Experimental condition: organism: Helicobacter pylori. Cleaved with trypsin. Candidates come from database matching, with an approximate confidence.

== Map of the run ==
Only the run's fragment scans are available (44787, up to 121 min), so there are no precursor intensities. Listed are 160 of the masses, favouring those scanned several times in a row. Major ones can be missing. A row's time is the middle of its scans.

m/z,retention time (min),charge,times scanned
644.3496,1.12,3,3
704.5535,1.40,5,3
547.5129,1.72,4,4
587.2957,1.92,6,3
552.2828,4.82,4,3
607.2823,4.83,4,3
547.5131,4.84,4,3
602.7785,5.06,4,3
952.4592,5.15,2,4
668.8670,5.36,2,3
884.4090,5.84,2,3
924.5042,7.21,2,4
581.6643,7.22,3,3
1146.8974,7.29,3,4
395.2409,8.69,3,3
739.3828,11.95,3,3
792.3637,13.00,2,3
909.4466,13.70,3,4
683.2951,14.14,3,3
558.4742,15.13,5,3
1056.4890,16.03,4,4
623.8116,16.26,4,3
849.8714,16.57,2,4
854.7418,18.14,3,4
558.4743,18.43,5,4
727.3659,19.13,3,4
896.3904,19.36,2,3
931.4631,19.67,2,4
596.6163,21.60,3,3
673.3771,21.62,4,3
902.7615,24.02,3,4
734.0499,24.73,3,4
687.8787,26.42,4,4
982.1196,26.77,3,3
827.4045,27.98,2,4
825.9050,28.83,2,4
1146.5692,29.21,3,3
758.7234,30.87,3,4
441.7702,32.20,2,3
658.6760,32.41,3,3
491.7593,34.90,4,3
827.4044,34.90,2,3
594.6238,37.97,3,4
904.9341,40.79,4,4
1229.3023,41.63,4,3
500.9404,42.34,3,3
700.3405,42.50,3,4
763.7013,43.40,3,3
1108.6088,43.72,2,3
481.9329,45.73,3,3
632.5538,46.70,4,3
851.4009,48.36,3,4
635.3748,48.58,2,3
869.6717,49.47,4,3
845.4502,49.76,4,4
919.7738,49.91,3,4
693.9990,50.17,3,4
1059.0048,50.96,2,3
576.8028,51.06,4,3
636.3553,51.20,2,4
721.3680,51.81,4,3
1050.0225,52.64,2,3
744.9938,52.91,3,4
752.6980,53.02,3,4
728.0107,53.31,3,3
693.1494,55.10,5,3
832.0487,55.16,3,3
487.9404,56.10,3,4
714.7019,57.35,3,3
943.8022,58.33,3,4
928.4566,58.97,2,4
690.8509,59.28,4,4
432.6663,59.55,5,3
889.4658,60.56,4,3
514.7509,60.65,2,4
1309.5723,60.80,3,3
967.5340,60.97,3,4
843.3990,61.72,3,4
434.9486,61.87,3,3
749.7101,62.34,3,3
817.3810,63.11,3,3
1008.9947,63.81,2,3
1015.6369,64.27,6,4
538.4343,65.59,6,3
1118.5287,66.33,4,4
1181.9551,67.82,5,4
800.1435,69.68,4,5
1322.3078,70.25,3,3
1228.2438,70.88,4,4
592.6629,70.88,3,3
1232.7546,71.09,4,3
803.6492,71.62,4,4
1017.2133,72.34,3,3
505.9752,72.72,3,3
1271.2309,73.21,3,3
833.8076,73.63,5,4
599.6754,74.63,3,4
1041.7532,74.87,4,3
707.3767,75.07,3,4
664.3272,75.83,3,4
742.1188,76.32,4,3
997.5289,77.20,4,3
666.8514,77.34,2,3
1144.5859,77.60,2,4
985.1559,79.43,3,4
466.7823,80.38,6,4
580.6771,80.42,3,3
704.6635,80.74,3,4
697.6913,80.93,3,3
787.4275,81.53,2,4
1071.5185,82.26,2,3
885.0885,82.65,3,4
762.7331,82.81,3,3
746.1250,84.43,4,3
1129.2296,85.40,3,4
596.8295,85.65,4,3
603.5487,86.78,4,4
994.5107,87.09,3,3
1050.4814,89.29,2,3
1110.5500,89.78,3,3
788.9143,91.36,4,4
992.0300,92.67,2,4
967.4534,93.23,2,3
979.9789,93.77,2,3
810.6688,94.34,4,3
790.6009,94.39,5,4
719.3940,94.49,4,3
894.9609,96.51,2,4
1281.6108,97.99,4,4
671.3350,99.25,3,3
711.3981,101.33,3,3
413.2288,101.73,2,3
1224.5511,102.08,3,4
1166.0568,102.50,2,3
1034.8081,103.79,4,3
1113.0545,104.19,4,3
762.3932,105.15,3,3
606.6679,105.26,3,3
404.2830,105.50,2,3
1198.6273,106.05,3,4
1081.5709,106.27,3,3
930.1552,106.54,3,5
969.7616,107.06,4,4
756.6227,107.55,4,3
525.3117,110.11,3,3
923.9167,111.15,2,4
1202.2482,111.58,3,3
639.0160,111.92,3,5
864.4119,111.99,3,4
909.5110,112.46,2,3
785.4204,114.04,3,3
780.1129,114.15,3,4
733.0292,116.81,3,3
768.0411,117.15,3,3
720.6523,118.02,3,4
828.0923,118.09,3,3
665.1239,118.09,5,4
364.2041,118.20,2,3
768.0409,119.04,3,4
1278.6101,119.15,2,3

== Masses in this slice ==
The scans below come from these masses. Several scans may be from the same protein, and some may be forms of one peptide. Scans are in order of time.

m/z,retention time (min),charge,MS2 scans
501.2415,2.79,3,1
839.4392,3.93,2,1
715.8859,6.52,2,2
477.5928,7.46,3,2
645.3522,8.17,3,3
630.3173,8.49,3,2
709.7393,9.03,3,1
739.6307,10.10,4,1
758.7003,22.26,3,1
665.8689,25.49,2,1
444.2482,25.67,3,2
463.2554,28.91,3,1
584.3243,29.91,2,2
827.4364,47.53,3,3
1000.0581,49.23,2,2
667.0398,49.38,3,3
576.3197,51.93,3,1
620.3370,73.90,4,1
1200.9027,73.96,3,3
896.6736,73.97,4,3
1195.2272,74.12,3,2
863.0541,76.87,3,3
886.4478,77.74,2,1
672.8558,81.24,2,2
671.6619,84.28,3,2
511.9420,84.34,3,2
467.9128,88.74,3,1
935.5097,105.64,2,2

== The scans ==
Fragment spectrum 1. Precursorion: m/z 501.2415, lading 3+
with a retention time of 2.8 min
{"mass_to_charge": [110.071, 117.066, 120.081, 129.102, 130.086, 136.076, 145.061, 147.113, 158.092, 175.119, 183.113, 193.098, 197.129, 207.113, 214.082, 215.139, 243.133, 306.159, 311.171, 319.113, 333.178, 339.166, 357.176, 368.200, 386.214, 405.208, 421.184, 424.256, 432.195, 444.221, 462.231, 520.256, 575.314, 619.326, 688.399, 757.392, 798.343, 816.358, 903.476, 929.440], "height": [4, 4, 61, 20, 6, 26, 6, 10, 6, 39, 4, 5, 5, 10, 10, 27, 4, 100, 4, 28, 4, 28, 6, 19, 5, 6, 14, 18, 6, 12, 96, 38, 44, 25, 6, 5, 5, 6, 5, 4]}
Top candidate: GSSFGYGNLVVDMR
Match confidence: 0.99
Could also be: nothing close
Fragment assignments: y2 (306.159) | imm(F) (120.081) | y1 (175.119) | y4 (520.256) | imm(Y) (136.076) | y5 (619.326) | y3 (421.184) | b3-18 (214.082) | b2 (145.061) | y1-17 (158.092) | y8 (903.476) | a2 (117.066)

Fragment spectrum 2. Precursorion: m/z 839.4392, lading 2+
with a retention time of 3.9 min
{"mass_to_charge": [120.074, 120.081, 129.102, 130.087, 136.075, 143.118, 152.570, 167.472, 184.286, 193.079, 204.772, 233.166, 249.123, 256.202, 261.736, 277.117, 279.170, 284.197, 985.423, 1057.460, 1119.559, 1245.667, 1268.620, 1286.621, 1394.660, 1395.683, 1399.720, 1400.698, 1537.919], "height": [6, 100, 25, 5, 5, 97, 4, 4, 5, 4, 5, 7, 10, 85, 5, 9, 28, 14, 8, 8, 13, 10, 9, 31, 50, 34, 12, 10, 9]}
Top candidate: [+57.0215]-LISTSPEREDTIFL
Match confidence: 0.30
Could also be: nothing close
Fragment assignments: imm(F) (120.081) | a1 (143.118) | a2 (256.202) | y12 (1394.660) | y12+i (1395.683) | b11 (1286.621) | y2 (279.170) | b2 (284.197) | y9 (1119.559) | b12 (1399.720) | b11-18 (1268.620)

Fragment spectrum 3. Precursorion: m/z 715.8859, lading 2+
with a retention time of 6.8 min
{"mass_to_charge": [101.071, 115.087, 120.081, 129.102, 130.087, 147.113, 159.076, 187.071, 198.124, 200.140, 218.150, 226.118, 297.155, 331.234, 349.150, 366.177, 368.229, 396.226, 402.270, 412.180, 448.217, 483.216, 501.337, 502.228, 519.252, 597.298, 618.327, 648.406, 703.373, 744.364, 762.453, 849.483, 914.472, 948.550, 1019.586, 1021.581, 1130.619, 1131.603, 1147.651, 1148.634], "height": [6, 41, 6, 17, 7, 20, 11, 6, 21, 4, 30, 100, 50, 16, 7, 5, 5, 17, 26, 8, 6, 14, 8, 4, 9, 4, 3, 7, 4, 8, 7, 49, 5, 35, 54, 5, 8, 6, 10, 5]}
Top candidate: DAPQAVSNFVALAK
Match confidence: 0.99
Could also be: nothing close
Fragment assignments: int(PQ) (226.118) | y10 (1019.586) | int(APQ) (297.155) | y8 (849.483) | y9 (948.550) | y2 (218.150) | y4 (402.270) | int(PQ-28) (198.124) | y1 (147.113) | int(PQAV) (396.226) | y1-18 (129.102) | y3 (331.234) | b5 (483.216) | a2 (159.076) | y11 (1147.651) | b4 (412.180) | y5 (501.337) | y11-17 (1130.619) | y1-17 (130.087) | y7 (762.453) | y6 (648.406) | int(SNF) (349.150) | b2 (187.071) | imm(Q) (101.071) | imm(F) (120.081) | int(VSNF) (448.217) | int(PQAVSN) (597.298) | y2-18 (200.140)

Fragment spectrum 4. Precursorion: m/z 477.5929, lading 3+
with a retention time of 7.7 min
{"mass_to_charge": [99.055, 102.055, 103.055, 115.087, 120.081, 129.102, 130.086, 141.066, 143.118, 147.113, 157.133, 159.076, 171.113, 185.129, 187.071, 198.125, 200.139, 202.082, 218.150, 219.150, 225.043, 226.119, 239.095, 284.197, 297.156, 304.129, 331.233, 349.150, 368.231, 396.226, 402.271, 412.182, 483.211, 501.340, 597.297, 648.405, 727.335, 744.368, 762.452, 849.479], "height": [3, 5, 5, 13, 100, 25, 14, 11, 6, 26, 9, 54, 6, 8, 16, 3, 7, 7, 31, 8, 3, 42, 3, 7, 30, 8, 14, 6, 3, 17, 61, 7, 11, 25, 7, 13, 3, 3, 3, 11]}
Same neutral mass as scan 3, at another charge. The peaks in common include that scan's y1, y2, y3, y4, y5, y6, y7 and y8.
Top candidate: DAPQAVSNFVALAK
Match confidence: 0.99
Could also be: nothing close
Fragment assignments: imm(F) (120.081) | y4 (402.271) | a2 (159.076) | int(PQ) (226.119) | y2 (218.150) | int(APQ) (297.156) | y1 (147.113) | y5 (501.340) | y1-18 (129.102) | int(PQAV) (396.226) | b2 (187.071) | y3 (331.233) | y1-17 (130.086) | y6 (648.405) | y8 (849.479) | int(AL-28) (157.133) | int(AL) (185.129) | y2+i (219.150) | int(PQAVSN) (597.297) | int(VAL) (284.197) | y2-18 (200.139) | int(SN) (202.082) | b4 (412.182) | int(AV) (171.113) | int(AV-28) (143.118) | int(SNF) (349.150) | y7 (762.452) | int(PQ-28) (198.125)

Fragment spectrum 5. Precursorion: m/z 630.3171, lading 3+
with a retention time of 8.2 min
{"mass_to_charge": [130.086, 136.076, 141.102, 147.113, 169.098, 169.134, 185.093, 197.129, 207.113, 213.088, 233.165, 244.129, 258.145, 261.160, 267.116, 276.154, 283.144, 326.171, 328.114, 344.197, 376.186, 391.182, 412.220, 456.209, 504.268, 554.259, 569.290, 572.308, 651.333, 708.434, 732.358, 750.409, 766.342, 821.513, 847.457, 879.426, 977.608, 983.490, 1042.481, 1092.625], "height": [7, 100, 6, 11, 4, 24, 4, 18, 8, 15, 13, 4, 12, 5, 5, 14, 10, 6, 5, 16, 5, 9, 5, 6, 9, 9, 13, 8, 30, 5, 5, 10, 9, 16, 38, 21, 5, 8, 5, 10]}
Top candidate: YFKDPDLYPVFIDEK
Match confidence: 0.99
Could also be: nothing close
Fragment assignments: imm(Y) (136.076) | y7 (847.457) | int(PV-28) (169.134) | b7 (879.426) | int(PV) (197.129) | int(PVF) (344.197) | int(DP) (213.088) | y2 (276.154) | int(FI-28) (233.165) | y2-18 (258.145) | y1 (147.113) | a2 (283.144) | y6 (750.409) | b6 (766.342) | b4 (554.259) | y3 (391.182) | y4 (504.268) | int(PVFID) (572.308) | y1-17 (130.086) | int(PDL) (326.171) | int(KDPD) (456.209) | int(FI) (261.160) | int(DPD) (328.114) | int(FID) (376.186) | b8 (1042.481) | y4-17^2 (244.129) | int(DP-28) (185.093)

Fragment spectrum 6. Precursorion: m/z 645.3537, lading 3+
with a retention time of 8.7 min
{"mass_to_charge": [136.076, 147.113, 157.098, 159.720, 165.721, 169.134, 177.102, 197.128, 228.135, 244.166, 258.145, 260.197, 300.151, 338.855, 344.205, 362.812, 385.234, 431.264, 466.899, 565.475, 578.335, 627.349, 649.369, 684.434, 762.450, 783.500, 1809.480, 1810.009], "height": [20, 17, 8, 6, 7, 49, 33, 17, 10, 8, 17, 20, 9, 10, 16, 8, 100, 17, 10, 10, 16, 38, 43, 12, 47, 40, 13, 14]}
Top candidate: unassigned

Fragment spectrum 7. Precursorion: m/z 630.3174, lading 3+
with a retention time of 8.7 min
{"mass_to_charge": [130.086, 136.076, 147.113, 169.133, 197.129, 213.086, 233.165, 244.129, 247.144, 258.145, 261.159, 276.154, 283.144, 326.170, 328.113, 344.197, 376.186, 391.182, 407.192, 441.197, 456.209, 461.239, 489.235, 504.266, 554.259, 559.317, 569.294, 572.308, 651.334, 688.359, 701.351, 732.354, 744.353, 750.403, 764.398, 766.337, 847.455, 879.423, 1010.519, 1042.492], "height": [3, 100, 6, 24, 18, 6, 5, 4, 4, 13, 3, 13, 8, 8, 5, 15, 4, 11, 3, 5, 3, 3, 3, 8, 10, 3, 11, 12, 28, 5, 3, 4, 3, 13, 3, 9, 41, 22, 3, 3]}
Same precursor as scan 5. Recurring here: that scan's b7, b8, y1, y2, y3, y4, y6 and y7.
Top candidate: YFKDPDLYPVFIDEK
Match confidence: 0.99
Could also be: nothing close
Fragment assignments: imm(Y) (136.076) | y7 (847.455) | int(PV-28) (169.133) | b7 (879.423) | int(PV) (197.129) | int(PVF) (344.197) | y2-18 (258.145) | y6 (750.403) | y2 (276.154) | int(PVFID) (572.308) | y3 (391.182) | b4 (554.259) | b6 (766.337) | y4 (504.266) | int(PDL) (326.170) | a2 (283.144) | int(DP) (213.086) | y1 (147.113) | int(FI-28) (233.165) | int(DPDL) (441.197) | int(DPD) (328.113) | int(FID) (376.186) | int(VF) (247.144) | int(KD) (244.129) | b8 (1042.492) | y1-17 (130.086) | int(KDPD) (456.209) | int(FI) (261.159) | int(PVFIDE) (701.351) | y8 (1010.519) | int(PDLY) (489.235)

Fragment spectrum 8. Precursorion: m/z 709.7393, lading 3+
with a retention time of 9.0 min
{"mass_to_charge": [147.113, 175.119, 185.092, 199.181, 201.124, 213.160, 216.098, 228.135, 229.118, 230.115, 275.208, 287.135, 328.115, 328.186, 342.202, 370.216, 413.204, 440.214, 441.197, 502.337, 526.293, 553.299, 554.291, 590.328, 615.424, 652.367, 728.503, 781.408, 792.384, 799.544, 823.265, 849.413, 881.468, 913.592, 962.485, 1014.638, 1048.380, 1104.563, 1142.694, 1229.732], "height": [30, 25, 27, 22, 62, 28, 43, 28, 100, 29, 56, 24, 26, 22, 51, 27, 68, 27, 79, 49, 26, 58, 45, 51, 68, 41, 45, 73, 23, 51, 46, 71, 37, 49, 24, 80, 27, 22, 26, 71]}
Top candidate: QTDLIVEVSQTNAIINIKK
Match confidence: 0.99
Could also be: nothing close
Fragment assignments: int(DL) (229.118) | y9 (1014.638) | b4-17 (441.197) | b7-18 (781.408) | y11 (1229.732) | y5 (615.424) | int(DL-28) (201.124) | b5-18 (553.299) | y2 (275.208) | int(DLI) (342.202) | y7 (799.544) | y4 (502.337) | y8 (913.592) | y6 (728.503) | b5-17 (554.291) | int(SQ) (216.098) | b6-18 (652.367) | b8-17 (881.468) | y1 (147.113) | b2 (230.115) | int(IV) (213.160) | int(IN) (228.135) | b4-18 (440.214) | b3-17 (328.115) | y10 (1142.694) | int(TNA) (287.135) | int(VEV) (328.186)

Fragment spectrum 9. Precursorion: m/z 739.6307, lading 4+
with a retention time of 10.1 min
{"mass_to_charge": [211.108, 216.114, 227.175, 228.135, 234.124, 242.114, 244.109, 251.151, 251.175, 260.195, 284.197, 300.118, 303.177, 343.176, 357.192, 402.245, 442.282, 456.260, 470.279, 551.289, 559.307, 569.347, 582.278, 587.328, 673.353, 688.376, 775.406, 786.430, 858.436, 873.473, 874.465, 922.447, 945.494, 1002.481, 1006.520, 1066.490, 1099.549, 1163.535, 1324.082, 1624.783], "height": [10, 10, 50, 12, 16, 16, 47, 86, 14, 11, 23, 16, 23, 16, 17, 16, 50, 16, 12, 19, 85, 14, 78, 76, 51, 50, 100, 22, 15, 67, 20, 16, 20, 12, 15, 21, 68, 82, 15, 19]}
Top candidate: LIGWVGGVTHVIDTGSVTPGSM[+15.9949]STGQVQR
Match confidence: 0.90
Could also be: nothing close
Fragment assignments: y7 (775.406) | y11 (1163.535) | y11^2 (582.278) | y5 (587.328) | y11-64 (1099.549) | b2 (227.175) | y6 (688.376) | a4 (442.282) | int(GW) (244.109) | y2 (303.177) | b3 (284.197) | y10 (1066.490) | b19^2 (945.494) | int(IGW) (357.192) | int(GWV) (343.176) | int(PGS) (242.114) | y8 (922.447) | int(IGWV) (456.260) | y3 (402.245) | y8-64 (858.436) | b5 (569.347) | int(QV) (228.135) | b4 (470.279) | int(GW-28) (216.114)

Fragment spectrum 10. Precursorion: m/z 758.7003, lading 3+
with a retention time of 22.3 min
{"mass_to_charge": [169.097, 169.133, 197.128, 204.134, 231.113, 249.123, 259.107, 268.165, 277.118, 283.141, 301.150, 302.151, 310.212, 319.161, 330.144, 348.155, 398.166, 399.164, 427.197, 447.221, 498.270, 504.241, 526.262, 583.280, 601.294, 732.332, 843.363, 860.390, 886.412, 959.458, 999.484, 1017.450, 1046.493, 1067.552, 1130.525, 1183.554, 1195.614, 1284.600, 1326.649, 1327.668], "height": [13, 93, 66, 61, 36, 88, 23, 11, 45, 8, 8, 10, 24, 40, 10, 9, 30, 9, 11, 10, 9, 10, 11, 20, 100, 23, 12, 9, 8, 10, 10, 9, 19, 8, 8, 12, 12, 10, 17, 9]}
Top candidate: EFAPVIFDATHSVQMPGGAN[+0.9840]GK
Match confidence: 0.99
Could also be: nothing close
Fragment assignments: y7 (601.294) | int(PV-28) (169.133) | a2 (249.123) | int(PV) (197.128) | y2 (204.134) | b2 (277.118) | y3 (319.161) | int(PGGAN[+0.9840]) (398.166) | int(PVI) (310.212) | b2-18 (259.107) | y8 (732.332) | y12-18^2 (583.280) | y11 (1046.493) | int(AP) (169.097) | y12 (1183.554) | y9-17 (843.363) | b4-18 (427.197) | b5-18 (526.262) | int(APV) (268.165) | y5 (447.221) | b3-18 (330.144) | y10 (959.458) | y20^2 (999.484) | y6 (504.241) | y13 (1284.600) | int(PGGAN[+0.9840])+i (399.164) | b3 (348.155) | y9 (860.390) | int(PGGA) (283.141) | y7^2 (301.150)

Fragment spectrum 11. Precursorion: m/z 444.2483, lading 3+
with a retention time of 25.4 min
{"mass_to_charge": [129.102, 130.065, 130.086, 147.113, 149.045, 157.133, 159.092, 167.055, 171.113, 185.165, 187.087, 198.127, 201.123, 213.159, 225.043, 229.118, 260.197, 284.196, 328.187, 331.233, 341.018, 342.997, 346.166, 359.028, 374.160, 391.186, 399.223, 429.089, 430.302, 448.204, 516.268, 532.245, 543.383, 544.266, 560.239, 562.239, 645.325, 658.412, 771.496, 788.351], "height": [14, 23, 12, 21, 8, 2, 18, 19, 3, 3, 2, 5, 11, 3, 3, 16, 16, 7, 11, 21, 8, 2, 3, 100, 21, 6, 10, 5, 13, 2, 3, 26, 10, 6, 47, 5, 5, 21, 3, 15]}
Top candidate: RC[+57.0215]GWLDLVALK
Match confidence: 0.99
Could also be: nothing close
Fragment assignments: b4 (560.239) | a4 (532.245) | y3 (331.233) | y1 (147.113) | y6 (658.412) | b3 (374.160) | imm(W) (159.092) | y2 (260.197) | int(LD) (229.118) | b6 (788.351) | y1-18 (129.102) | y4 (430.302) | y1-17 (130.086) | int(LD-28) (201.123) | int(DLV) (328.187) | y5 (543.383) | int(DLVA) (399.223) | int(LVA) (284.196) | a3 (346.166) | int(VA) (171.113) | y7 (771.496) | int(LV-28) (185.165) | int(LV) (213.159)

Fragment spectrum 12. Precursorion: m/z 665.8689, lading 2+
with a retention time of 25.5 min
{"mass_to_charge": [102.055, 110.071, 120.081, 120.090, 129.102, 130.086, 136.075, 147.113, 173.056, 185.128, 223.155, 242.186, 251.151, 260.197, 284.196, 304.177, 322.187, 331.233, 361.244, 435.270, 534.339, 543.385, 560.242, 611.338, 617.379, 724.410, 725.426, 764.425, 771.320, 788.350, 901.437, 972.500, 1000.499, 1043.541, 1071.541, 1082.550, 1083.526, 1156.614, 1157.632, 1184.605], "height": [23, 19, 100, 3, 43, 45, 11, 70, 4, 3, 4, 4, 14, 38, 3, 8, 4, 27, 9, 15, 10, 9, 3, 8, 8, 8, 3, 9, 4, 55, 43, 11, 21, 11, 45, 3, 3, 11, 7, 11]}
The same neutral mass as scan 11, in a different charge state and at about the same time. Shared peaks include scan 11's b4, b6, y1, y2, y3 and y5.
Top candidate: RC[+57.0215]GWLDLVALK
Match confidence: 0.99
Could also be: nothing close
Fragment assignments: y1 (147.113) | b6 (788.350) | y1-17 (130.086) | b9 (1071.541) | b7 (901.437) | y1-18 (129.102) | y2 (260.197) | y3 (331.233) | b8 (1000.499) | a9 (1043.541) | y10-18 (1156.614) | a8 (972.500) | y5 (543.385) | y10-18+i (1157.632) | b6-17 (771.320) | y2-18 (242.186) | int(LVA) (284.196) | int(AL) (185.128) | b4 (560.242)
Probably co-isolated: HLALVTEFGNGELSYTLK (3+), giving b2 (251.151) | b3 (322.187) | y3 (361.244) | b4 (435.270) | b5 (534.339) | y5 (611.338) | b7 (764.425) | b10 (1082.550)

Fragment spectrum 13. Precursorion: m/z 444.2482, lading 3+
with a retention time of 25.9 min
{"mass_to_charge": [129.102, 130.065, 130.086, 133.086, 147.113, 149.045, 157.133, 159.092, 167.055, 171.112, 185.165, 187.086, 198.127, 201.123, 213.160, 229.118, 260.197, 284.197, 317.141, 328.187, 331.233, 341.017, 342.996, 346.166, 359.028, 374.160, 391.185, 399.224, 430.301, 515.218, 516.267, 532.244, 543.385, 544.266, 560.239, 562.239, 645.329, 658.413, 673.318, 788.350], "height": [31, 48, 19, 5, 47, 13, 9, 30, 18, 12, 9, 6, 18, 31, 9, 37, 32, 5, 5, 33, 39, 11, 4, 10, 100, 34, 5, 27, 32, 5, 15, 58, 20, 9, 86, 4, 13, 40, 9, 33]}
The same precursor as scan 11. The peaks in common include scan 11's b4, b6, y1, y2, y3, y4, y5 and y6.
Top candidate: RC[+57.0215]GWLDLVALK
Match confidence: 0.99
Could also be: nothing close
Fragment assignments: b4 (560.239) | a4 (532.244) | y1 (147.113) | y6 (658.413) | y3 (331.233) | int(LD) (229.118) | b3 (374.160) | b6 (788.350) | int(DLV) (328.187) | y2 (260.197) | y4 (430.301) | int(LD-28) (201.123) | y1-18 (129.102) | imm(W) (159.092) | int(DLVA) (399.224) | y5 (543.385) | y1-17 (130.086) | a5 (645.329) | int(VA) (171.112) | a3 (346.166) | b5 (673.318) | int(LV-28) (185.165) | int(LV) (213.160) | int(LVA) (284.197) | b2 (317.141)

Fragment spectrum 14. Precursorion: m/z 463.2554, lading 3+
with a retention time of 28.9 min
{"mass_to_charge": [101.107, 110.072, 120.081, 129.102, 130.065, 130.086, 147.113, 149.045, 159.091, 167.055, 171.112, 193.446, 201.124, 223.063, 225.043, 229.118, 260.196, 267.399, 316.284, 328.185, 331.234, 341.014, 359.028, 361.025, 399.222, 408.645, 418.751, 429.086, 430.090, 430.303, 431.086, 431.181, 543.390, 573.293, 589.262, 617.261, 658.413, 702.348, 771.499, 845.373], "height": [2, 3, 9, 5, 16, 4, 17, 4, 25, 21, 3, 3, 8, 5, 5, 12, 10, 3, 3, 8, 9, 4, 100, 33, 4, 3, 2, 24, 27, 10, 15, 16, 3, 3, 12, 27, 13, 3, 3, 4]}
Against scan 12, this peptide measures about 57.02 Da heavier. Shared peaks include that scan's y1, y2, y3 and y5. Shifted by that mass: that scan's b4 to 617.261, b6 to 845.373.
Top candidate: [+57.0215]-RC[+57.0215]GWLDLVALK
Match confidence: 0.70
Could also be: nothing close
Fragment assignments: b4 (617.261) | imm(W) (159.091) | y1 (147.113) | b3 (431.181) | y6 (658.413) | a4 (589.262) | y2 (260.196) | y4 (430.303) | y3 (331.234) | int(DLV) (328.185) | y1-18 (129.102) | int(DLVA) (399.222) | b6 (845.373) | y1-17 (130.086) | y7 (771.499) | y5 (543.390) | imm(K) (101.107)

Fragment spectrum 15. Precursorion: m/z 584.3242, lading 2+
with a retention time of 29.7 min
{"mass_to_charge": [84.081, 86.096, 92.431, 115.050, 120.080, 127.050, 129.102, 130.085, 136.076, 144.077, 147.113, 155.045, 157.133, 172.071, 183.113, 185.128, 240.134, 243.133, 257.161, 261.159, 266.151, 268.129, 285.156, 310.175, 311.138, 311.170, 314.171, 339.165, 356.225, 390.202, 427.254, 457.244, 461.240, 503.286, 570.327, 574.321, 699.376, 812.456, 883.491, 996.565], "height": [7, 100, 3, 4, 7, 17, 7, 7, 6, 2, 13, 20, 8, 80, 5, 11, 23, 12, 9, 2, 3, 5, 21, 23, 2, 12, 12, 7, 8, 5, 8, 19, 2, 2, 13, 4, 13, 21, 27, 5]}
Top candidate: GNIALELFYK
Match confidence: 0.99
Could also be: nothing close
Fragment assignments: imm(L/I) (86.096) | b2 (172.071) | y7 (883.491) | y2 (310.175) | y6 (812.456) | b3 (285.156) | b2-17 (155.045) | y3 (457.244) | y1 (147.113) | y4 (570.327) | y5 (699.376) | int(ALE) (314.171) | int(LE) (243.133) | int(IA) (185.128) | a3 (257.161) | int(IALE) (427.254) | int(IA-28) (157.133) | imm(K-17) (84.081) | imm(F) (120.080) | y1-17 (130.085) | b4-17 (339.165) | y1-18 (129.102) | imm(Y) (136.076) | b3-17 (268.129) | int(ELF) (390.202) | a2 (144.077) | int(LF) (261.159) | int(FY) (311.138) | int(LELF) (503.286)

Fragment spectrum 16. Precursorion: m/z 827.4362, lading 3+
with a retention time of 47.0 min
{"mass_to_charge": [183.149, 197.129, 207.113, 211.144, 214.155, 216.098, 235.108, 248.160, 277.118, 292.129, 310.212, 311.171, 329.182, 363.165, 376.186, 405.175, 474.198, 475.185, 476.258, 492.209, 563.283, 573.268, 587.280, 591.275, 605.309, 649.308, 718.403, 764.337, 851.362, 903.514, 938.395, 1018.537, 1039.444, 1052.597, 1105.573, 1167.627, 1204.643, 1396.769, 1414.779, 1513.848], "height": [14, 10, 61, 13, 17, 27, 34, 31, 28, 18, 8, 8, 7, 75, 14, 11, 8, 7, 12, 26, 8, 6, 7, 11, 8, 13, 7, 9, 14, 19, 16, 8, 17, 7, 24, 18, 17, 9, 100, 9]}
Top candidate: AYQISQFEVPIVSDGKLEIDTK
Match confidence: 0.99
Could also be: nothing close
Fragment assignments: y13 (1414.779) | b3 (363.165) | a2 (207.113) | b2 (235.108) | y2 (248.160) | int(FE) (277.118) | int(SQ) (216.098) | int(SQFE) (492.209) | y10 (1105.573) | y8 (903.514) | int(YQ) (292.129) | y11 (1204.643) | int(PI-28) (183.149) | int(FEV) (376.186) | int(PI) (211.144) | int(QFE) (405.175) | int(VP) (197.129) | y13-18 (1396.769) | y14 (1513.848) | int(QIS-18) (311.171) | b5 (563.283) | y5 (605.309) | y9 (1018.537) | int(VPI) (310.212) | y6 (718.403) | int(QIS) (329.182)

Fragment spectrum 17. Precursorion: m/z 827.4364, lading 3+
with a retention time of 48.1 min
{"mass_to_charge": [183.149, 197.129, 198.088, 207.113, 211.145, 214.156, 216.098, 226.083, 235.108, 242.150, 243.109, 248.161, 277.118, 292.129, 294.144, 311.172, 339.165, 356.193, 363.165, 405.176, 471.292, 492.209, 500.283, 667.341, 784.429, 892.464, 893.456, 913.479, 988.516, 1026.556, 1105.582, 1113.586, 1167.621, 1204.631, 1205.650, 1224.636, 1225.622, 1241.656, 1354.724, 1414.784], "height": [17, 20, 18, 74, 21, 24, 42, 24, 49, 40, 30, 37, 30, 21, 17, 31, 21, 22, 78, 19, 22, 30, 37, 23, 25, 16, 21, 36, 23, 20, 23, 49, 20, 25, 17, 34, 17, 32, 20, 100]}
The same precursor as scan 16. Recurring here: scan 16's b2, b3, y2, y10, y11 and y13.
Top candidate: AYQISQFEVPIVSDGKLEIDTK
Match confidence: 0.90
Could also be: nothing close
Fragment assignments: y13 (1414.784) | b3 (363.165) | a2 (207.113) | b2 (235.108) | y2 (248.161) | int(SQFE) (492.209) | y11 (1204.631) | y10 (1105.582) | b21^2 (1167.621) | int(QFE) (405.176) | y11+i (1205.650)

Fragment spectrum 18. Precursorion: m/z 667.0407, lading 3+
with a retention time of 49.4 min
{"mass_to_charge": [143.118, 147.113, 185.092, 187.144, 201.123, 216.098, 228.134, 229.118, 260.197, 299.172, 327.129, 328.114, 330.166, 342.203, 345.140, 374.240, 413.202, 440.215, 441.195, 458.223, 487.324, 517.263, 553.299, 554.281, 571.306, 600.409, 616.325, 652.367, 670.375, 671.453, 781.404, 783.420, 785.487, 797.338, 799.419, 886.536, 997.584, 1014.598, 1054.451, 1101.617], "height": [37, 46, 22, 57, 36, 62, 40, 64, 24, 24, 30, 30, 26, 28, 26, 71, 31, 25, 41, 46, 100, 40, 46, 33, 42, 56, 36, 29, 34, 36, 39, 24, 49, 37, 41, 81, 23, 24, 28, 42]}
Compared with scan 8, the neutral mass is about 128.10 Da lighter. The peaks in common include that scan's y1. Shifted by that mass: scan 8's y4 to 374.240 (y3 here), y5 to 487.324 (y4 here), y6 to 600.409 (y5 here), y8 to 785.487 (y7 here), y9 to 886.536 (y8 here).
Top candidate: QTDLIVEVSQTNAIINIK
Match confidence: 0.99
Could also be: nothing close
Fragment assignments: y4 (487.324) | y8 (886.536) | y3 (374.240) | int(DL) (229.118) | int(SQ) (216.098) | y5 (600.409) | y7 (785.487) | y1 (147.113) | b4 (458.223) | b5-18 (553.299) | b5 (571.306) | y10 (1101.617) | b7 (799.419) | b4-17 (441.195) | int(IN) (228.134) | b7-18 (781.404) | int(DL-28) (201.123) | b6 (670.375) | b5-17 (554.281) | b3-18 (327.129) | b3-17 (328.114) | b6-18 (652.367) | int(DLI) (342.203) | b3 (345.140) | int(TDL) (330.166) | b4-18 (440.215) | y2 (260.197) | y9 (1014.598) | int(NAI) (299.172)

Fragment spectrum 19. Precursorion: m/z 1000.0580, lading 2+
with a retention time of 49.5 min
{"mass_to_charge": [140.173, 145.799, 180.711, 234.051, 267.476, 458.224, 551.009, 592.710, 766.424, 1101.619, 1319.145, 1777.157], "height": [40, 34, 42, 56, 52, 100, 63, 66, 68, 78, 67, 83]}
Top candidate: QTDLIVEVSQTNAIINIK
Match confidence: 0.60
Could also be: nothing close
Fragment assignments: b4 (458.224) | y10 (1101.619)

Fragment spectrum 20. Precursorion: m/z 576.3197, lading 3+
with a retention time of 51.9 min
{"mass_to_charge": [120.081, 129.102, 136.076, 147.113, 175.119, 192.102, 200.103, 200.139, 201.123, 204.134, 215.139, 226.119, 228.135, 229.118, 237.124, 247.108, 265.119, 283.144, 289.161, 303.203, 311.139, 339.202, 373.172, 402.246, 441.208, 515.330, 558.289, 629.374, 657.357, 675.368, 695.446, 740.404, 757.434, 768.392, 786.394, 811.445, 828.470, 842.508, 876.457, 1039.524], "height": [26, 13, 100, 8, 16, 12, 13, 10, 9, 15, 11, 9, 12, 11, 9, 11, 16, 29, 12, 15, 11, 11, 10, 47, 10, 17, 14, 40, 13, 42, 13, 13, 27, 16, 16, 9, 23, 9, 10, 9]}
Top candidate: TGTAQVVEIAQNIINR
Match confidence: 0.99
Could also be: nothing close
Fragment assignments: y3 (402.246) | y5 (629.374) | y6 (757.434) | y7 (828.470) | y4 (515.330) | b8-18 (768.392) | y1 (175.119) | b8 (786.394) | b6 (558.289) | b7 (657.357) | y6-17 (740.404) | y2 (289.161) | b5-18 (441.208) | y7-17 (811.445)

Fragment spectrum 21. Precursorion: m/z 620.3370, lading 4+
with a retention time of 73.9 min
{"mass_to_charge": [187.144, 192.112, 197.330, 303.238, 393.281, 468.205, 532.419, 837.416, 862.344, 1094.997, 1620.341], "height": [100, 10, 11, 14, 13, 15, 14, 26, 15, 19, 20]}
Top candidate: TSLESYRGPGLEKGLEM[+15.9949]LQIIK
Match confidence: 0.35
Could also be: nothing close
Fragment assignments: y3^2 (187.144) | b7 (837.416)

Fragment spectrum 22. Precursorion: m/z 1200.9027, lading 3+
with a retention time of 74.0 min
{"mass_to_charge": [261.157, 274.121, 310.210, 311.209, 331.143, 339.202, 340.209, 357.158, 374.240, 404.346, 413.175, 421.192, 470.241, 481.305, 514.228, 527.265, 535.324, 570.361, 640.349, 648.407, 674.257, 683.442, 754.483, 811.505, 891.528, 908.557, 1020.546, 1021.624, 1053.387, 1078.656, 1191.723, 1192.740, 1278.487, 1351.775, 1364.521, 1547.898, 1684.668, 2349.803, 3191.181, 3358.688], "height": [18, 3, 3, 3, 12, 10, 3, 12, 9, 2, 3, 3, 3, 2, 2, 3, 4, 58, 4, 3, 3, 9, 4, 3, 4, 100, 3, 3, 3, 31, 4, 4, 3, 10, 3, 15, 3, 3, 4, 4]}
Top candidate: IFC[+57.0215]SC[+57.0215]STSFGETPNSNTC[+57.0215]PVC[+57.0215]LGLPGALPVLNK as its M+3 isotope
Match confidence: 0.85
Could also be: nothing close
Fragment assignments: y9 (908.557) | y5 (570.361) | y11 (1078.656) | b2 (261.157) | y15 (1547.898) | int(C[+57.0215]PV) (357.158) | int(C[+57.0215]LG) (331.143) | y13 (1351.775) | int(LPGA) (339.202) | y3 (374.240) | y6 (683.442) | y9-17 (891.528) | int(PGALPV) (535.324) | int(PVC[+57.0215]LGL) (640.349) | y7 (754.483) | y8 (811.505) | int(PVC[+57.0215]LG) (527.265) | int(PNSN) (413.175) | int(PNSNTC[+57.0215]) (674.257) | int(LPV) (310.210) | b3 (421.192) | int(C[+57.0215]L) (274.121) | int(PVC[+57.0215]L) (470.241) | int(LPGA)+i (340.209) | int(PNSNT) (514.228)

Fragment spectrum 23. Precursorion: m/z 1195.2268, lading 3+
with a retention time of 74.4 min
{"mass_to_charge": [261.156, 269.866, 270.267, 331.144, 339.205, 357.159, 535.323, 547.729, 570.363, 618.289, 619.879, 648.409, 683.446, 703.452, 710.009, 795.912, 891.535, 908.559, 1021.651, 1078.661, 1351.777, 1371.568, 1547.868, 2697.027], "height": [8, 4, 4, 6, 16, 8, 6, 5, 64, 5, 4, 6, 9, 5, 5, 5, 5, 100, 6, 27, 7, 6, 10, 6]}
Top candidate: IFC[+57.0215]SC[+57.0215]STSFGESPNSNTC[+57.0215]PVC[+57.0215]LGLPGALPVLNK
Match confidence: 0.90
Could also be: nothing close
Fragment assignments: y9 (908.559) | y5 (570.363) | y11 (1078.661) | int(LPGA) (339.205) | y6 (683.446) | b2 (261.156) | int(C[+57.0215]PV) (357.159) | y13 (1351.777) | int(PGALPV) (535.323) | int(C[+57.0215]LG) (331.144) | y10 (1021.651) | y9-17 (891.535)

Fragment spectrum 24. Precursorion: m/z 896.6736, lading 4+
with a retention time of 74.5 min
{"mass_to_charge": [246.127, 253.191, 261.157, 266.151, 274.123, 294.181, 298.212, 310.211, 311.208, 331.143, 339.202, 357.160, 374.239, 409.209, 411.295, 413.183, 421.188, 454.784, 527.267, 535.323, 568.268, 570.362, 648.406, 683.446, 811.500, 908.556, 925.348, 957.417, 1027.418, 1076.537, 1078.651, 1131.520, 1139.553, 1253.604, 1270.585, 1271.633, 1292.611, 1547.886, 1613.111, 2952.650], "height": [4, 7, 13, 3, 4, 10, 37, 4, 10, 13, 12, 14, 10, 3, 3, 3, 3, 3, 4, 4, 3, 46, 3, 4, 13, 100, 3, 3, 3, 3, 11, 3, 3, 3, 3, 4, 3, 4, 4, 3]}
The same neutral mass as scan 23, in a different charge state and at about the same time. Recurring here: that scan's b2, y5, y6, y9 and y11.
Top candidate: IFC[+57.0215]SC[+57.0215]STSFGESPNSNTC[+57.0215]PVC[+57.0215]LGLPGALPVLNK
Match confidence: 0.90
Could also be: nothing close
Fragment assignments: y9 (908.556) | y5 (570.362) | int(C[+57.0215]PV) (357.160) | b2 (261.157) | int(C[+57.0215]LG) (331.143) | y8 (811.500) | int(LPGA) (339.202) | y11 (1078.651) | y3 (374.239) | int(C[+57.0215]L-28) (246.127) | int(PGALPV) (535.323) | int(LPV) (310.211) | int(PVC[+57.0215]LG) (527.267) | y15 (1547.886) | int(C[+57.0215]L) (274.123) | y6 (683.446) | b3 (421.188) | b8-18 (925.348) | int(PNSN) (413.183) | y9^2 (454.784)

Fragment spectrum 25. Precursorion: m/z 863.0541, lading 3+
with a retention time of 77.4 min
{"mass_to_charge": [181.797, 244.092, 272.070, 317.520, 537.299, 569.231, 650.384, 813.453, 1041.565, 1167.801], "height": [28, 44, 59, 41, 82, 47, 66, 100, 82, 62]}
Top candidate: QC[+57.0215]ITTENC[+57.0215]FDNYDLYLNYIK
Match confidence: 0.60
Could also be: nothing close
Fragment assignments: y6 (813.453) | y8 (1041.565) | y4 (537.299) | y5 (650.384) | b2-17 (272.070) | int(EN) (244.092)

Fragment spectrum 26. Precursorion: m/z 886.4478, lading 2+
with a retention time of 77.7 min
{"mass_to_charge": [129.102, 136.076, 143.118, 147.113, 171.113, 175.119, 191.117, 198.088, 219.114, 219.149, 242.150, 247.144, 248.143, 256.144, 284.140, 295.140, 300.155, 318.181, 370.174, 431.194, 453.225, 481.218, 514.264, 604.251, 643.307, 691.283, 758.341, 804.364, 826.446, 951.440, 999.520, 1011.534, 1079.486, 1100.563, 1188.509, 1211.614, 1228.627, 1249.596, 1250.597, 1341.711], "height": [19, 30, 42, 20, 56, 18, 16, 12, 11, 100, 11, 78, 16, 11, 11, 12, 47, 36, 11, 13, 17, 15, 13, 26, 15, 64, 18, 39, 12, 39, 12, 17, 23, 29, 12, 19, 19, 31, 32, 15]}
Top candidate: GLEMLQTIKDEFGYK
Match confidence: 0.99
Could also be: nothing close
Fragment assignments: b2 (171.113) | b3 (300.155) | a2 (143.118) | imm(Y) (136.076) | y9 (1100.563) | y1 (147.113) | y1-18 (129.102) | y10 (1228.627) | y10-17 (1211.614) | y6 (758.341) | y11 (1341.711) | y5 (643.307) | b4 (431.194) | y4 (514.264) | y8 (999.520)

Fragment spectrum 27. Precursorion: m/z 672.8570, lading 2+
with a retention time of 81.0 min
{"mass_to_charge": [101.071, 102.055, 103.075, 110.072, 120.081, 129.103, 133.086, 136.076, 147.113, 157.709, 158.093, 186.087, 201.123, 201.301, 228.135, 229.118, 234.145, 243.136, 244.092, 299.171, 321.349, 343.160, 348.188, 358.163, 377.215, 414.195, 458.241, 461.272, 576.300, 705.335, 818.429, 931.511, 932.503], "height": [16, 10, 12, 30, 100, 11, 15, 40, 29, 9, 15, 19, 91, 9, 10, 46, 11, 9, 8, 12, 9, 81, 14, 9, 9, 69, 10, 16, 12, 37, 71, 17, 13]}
Top candidate: DLNAILEDLNSK
Match confidence: 0.99
Could also be: nothing close
Fragment assignments: a2 (201.123) | b3 (343.160) | y7 (818.429) | b4 (414.195) | b2 (229.118) | y6 (705.335) | y1 (147.113) | int(NA) (186.087) | y8 (931.511) | y4 (461.272) | int(NA-28) (158.093) | y3 (348.188) | y8+i (932.503) | y5 (576.300) | int(LNA) (299.171) | y1-18 (129.103) | y2 (234.145) | int(LN) (228.135) | imm(E) (102.055) | int(LED) (358.163) | int(LE) (243.136)

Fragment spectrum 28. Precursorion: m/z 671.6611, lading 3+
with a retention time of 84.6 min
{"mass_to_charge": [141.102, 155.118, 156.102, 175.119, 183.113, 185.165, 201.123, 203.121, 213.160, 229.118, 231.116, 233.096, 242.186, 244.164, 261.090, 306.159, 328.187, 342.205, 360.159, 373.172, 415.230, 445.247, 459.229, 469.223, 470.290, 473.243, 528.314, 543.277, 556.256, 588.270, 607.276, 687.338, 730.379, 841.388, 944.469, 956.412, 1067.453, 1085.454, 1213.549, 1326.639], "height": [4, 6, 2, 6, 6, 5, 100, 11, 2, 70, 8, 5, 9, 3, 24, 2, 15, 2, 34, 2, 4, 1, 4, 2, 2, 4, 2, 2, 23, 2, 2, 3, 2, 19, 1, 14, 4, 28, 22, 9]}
Top candidate: DLVMEVIKEDGIDSYMR
Match confidence: 0.99
Could also be: nothing close
Fragment assignments: a2 (201.123) | b2 (229.118) | int(VME) (360.159) | y9 (1085.454) | int(ME) (261.090) | y4 (556.256) | y10 (1213.549) | y7 (841.388) | b3 (328.187) | y8 (956.412) | int(VM-28) (203.121) | y11 (1326.639) | int(IK) (242.186) | int(VM) (231.116) | y1 (175.119) | int(LV-28) (185.165) | int(ME-28) (233.096) | b4 (459.229) | y9-18 (1067.453) | int(LVME) (473.243) | b6 (687.338) | y3 (469.223) | int(EVI) (342.205) | b5 (588.270) | y10^2 (607.276) | int(LV) (213.160) | y2 (306.159) | int(EVIK) (470.290) | int(KED) (373.172)

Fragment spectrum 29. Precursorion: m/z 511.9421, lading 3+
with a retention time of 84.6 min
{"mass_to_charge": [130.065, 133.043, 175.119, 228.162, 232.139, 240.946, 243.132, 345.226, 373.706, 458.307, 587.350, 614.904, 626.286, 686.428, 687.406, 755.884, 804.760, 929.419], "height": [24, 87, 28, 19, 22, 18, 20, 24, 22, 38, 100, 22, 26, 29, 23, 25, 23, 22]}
Top candidate: TSVTWLC[+57.0215]VELLGR
Match confidence: 0.99
Could also be: nothing close
Fragment assignments: y5 (587.350) | imm(C(cam)) (133.043) | y4 (458.307) | y6 (686.428) | y1 (175.119) | y3 (345.226) | y2 (232.139) | int(EL) (243.132)

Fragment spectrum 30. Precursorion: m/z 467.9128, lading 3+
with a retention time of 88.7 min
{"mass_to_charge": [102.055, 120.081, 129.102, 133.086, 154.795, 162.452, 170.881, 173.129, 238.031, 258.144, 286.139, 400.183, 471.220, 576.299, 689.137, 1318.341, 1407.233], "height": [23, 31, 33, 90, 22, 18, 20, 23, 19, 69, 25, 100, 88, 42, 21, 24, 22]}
Top candidate: [+57.0215]-DLNAILEDLNSK
Match confidence: 0.40
Could also be: nothing close
Fragment assignments: b3 (400.183) | b4 (471.220) | a2 (258.144) | y5 (576.299) | y1-18 (129.102) | b2 (286.139) | imm(E) (102.055)

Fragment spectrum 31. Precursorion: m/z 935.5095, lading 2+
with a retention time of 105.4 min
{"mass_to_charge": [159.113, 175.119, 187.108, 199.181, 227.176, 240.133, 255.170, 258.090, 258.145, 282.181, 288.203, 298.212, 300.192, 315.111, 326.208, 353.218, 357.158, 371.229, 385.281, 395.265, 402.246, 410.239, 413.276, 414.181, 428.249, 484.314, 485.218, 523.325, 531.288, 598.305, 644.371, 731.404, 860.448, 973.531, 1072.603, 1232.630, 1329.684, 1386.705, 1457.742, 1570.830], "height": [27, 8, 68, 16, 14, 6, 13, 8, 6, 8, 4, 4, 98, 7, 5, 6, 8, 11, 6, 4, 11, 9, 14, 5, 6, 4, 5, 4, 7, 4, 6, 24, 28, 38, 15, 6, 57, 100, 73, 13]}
Top candidate: SVLIAGPC[+57.0215]VIESLENLR
Match confidence: 0.99
Could also be: nothing close
Fragment assignments: y12 (1386.705) | b3 (300.192) | y13 (1457.742) | b2 (187.108) | y11 (1329.684) | y8 (973.531) | y7 (860.448) | a2 (159.113) | y6 (731.404) | int(LI-28) (199.181) | y9 (1072.603) | int(LI) (227.176) | b4 (413.276) | y14 (1570.830) | y3 (402.246) | b3-18 (282.181) | y1 (175.119) | int(PC[+57.0215]) (258.090) | int(PC[+57.0215]V) (357.158) | y4 (531.288) | int(GPC[+57.0215]) (315.111) | y10 (1232.630) | a4 (385.281) | y5 (644.371) | int(GPC[+57.0215]V) (414.181) | b5 (484.314) | b4-18 (395.265) | int(LIA) (298.212) | y2 (288.203) | b6-18 (523.325)

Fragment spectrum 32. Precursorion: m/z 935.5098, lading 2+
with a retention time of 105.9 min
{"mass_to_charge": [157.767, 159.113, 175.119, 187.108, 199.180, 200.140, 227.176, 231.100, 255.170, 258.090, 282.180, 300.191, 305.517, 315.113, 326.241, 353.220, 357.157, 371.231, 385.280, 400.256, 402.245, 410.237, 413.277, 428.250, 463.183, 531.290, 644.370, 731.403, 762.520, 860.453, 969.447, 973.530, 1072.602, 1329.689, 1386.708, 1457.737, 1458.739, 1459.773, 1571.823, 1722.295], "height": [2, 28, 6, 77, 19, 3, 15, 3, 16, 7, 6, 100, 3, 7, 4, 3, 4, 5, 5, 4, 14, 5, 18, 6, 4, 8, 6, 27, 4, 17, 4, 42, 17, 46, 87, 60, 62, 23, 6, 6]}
The same precursor as scan 31. Shared peaks include scan 31's y5, y6, y7, y8, y9, y11, y12 and y13.
Top candidate: SVLIAGPC[+57.0215]VIESLENLR
Match confidence: 0.99
Could also be: nothing close
Fragment assignments: b3 (300.191) | y12 (1386.708) | b2 (187.108) | y13+i (1458.739) | y13 (1457.737) | y11 (1329.689) | y8 (973.530) | a2 (159.113) | y6 (731.403) | int(LI-28) (199.180) | b4 (413.277) | y7 (860.453) | y9 (1072.602) | int(LI) (227.176) | y3 (402.245) | y4 (531.290) | int(PC[+57.0215]) (258.090) | int(GPC[+57.0215]) (315.113) | y5 (644.370) | b3-18 (282.180) | y1 (175.119) | a4 (385.280) | int(PC[+57.0215]V) (357.157) | int(VLI) (326.241)

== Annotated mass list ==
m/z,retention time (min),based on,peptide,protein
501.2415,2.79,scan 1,GSSFGYGNLVVDMR,kdsA
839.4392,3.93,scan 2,[+57.0215]-LISTSPEREDTIFL (only a guess),"purA, if the peptide is right"
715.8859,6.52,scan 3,DAPQAVSNFVALAK,Peptidyl-prolyl cis-trans isomerase (A0A221J901)
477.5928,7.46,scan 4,DAPQAVSNFVALAK,Peptidyl-prolyl cis-trans isomerase (A0A221J901)
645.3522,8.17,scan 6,unlabelled,-
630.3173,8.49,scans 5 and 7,YFKDPDLYPVFIDEK,gatB
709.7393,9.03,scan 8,QTDLIVEVSQTNAIINIKK,kdsA
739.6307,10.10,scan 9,LIGWVGGVTHVIDTGSVTPGSM[+15.9949]STGQVQR,Hydantoinase B/oxoprolinase family protein (A0AAE7TSL7)
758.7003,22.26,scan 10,EFAPVIFDATHSVQMPGGAN[+0.9840]GK,kdsA
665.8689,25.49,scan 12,RC[+57.0215]GWLDLVALK,purA
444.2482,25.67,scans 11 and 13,RC[+57.0215]GWLDLVALK,purA
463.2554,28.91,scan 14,[+57.0215]-RC[+57.0215]GWLDLVALK (uncertain),"purA, if the peptide is right"
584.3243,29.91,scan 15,GNIALELFYK,Peptidyl-prolyl cis-trans isomerase (A0A221J901)
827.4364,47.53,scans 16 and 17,AYQISQFEVPIVSDGKLEIDTK,gatB
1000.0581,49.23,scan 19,QTDLIVEVSQTNAIINIK (uncertain),"kdsA, if the peptide is right"
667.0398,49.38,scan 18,QTDLIVEVSQTNAIINIK,kdsA
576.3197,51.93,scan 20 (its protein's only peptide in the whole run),TGTAQVVEIAQNIINR,mrdA (rests on one peptide)
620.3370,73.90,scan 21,TSLESYRGPGLEKGLEM[+15.9949]LQIIK (only a guess),"a variant or close relative of kdsA, if the peptide is right"
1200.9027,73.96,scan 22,IFC[+57.0215]SC[+57.0215]STSFGETPNSNTC[+57.0215]PVC[+57.0215]LGLPGALPVLNK as its M+3 isotope,a variant or close relative of gatB
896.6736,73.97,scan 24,IFC[+57.0215]SC[+57.0215]STSFGESPNSNTC[+57.0215]PVC[+57.0215]LGLPGALPVLNK,gatB
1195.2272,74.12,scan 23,IFC[+57.0215]SC[+57.0215]STSFGESPNSNTC[+57.0215]PVC[+57.0215]LGLPGALPVLNK,gatB
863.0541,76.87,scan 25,QC[+57.0215]ITTENC[+57.0215]FDNYDLYLNYIK (uncertain),"Hydantoinase B/oxoprolinase family protein (A0AAE7TSL7), if the peptide is right"
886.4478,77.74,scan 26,GLEMLQTIKDEFGYK,kdsA
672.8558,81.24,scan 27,DLNAILEDLNSK,Hydantoinase B/oxoprolinase family protein (A0AAE7TSL7)
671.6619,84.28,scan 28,DLVMEVIKEDGIDSYMR,Hydantoinase B/oxoprolinase family protein (A0AAE7TSL7)
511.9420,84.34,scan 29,TSVTWLC[+57.0215]VELLGR,gatB
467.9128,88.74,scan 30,[+57.0215]-DLNAILEDLNSK (only a guess),"Hydantoinase B/oxoprolinase family protein (A0AAE7TSL7), if the peptide is right"
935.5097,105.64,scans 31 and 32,SVLIAGPC[+57.0215]VIESLENLR,kdsA

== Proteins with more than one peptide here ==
- Scans 1, 8, 10, 18, 26, 31 and 32: 6 peptides of 2-dehydro-3-deoxyphosphooctonate aldolase (kdsA, A0ABD7CB21). These scans cover residues 11-27, 69-83, 113-131, 174-187 and 194-215 of its 276 residues. Scans 19 and 21 may belong here too.
- Scans 3, 4 and 15: 2 peptides of Peptidyl-prolyl cis-trans isomerase (F7218_03255, A0A221J901). These scans cover residues 28-51 of its 163 residues.
- Scans 5, 7, 16, 17, 22, 23, 24 and 29: 5 peptides of Aspartyl/glutamyl-tRNA(Asn/Gln) amidotransferase subunit B (gatB, O25372) or of its close relatives.
- Scans 9, 27 and 28: 3 peptides of Hydantoinase B/oxoprolinase family protein (HG562_03450, A0AAE7TSL7). These scans cover residues 153-181, 233-249 and 623-634 of its 765 residues. Scans 25 and 30 may belong here too.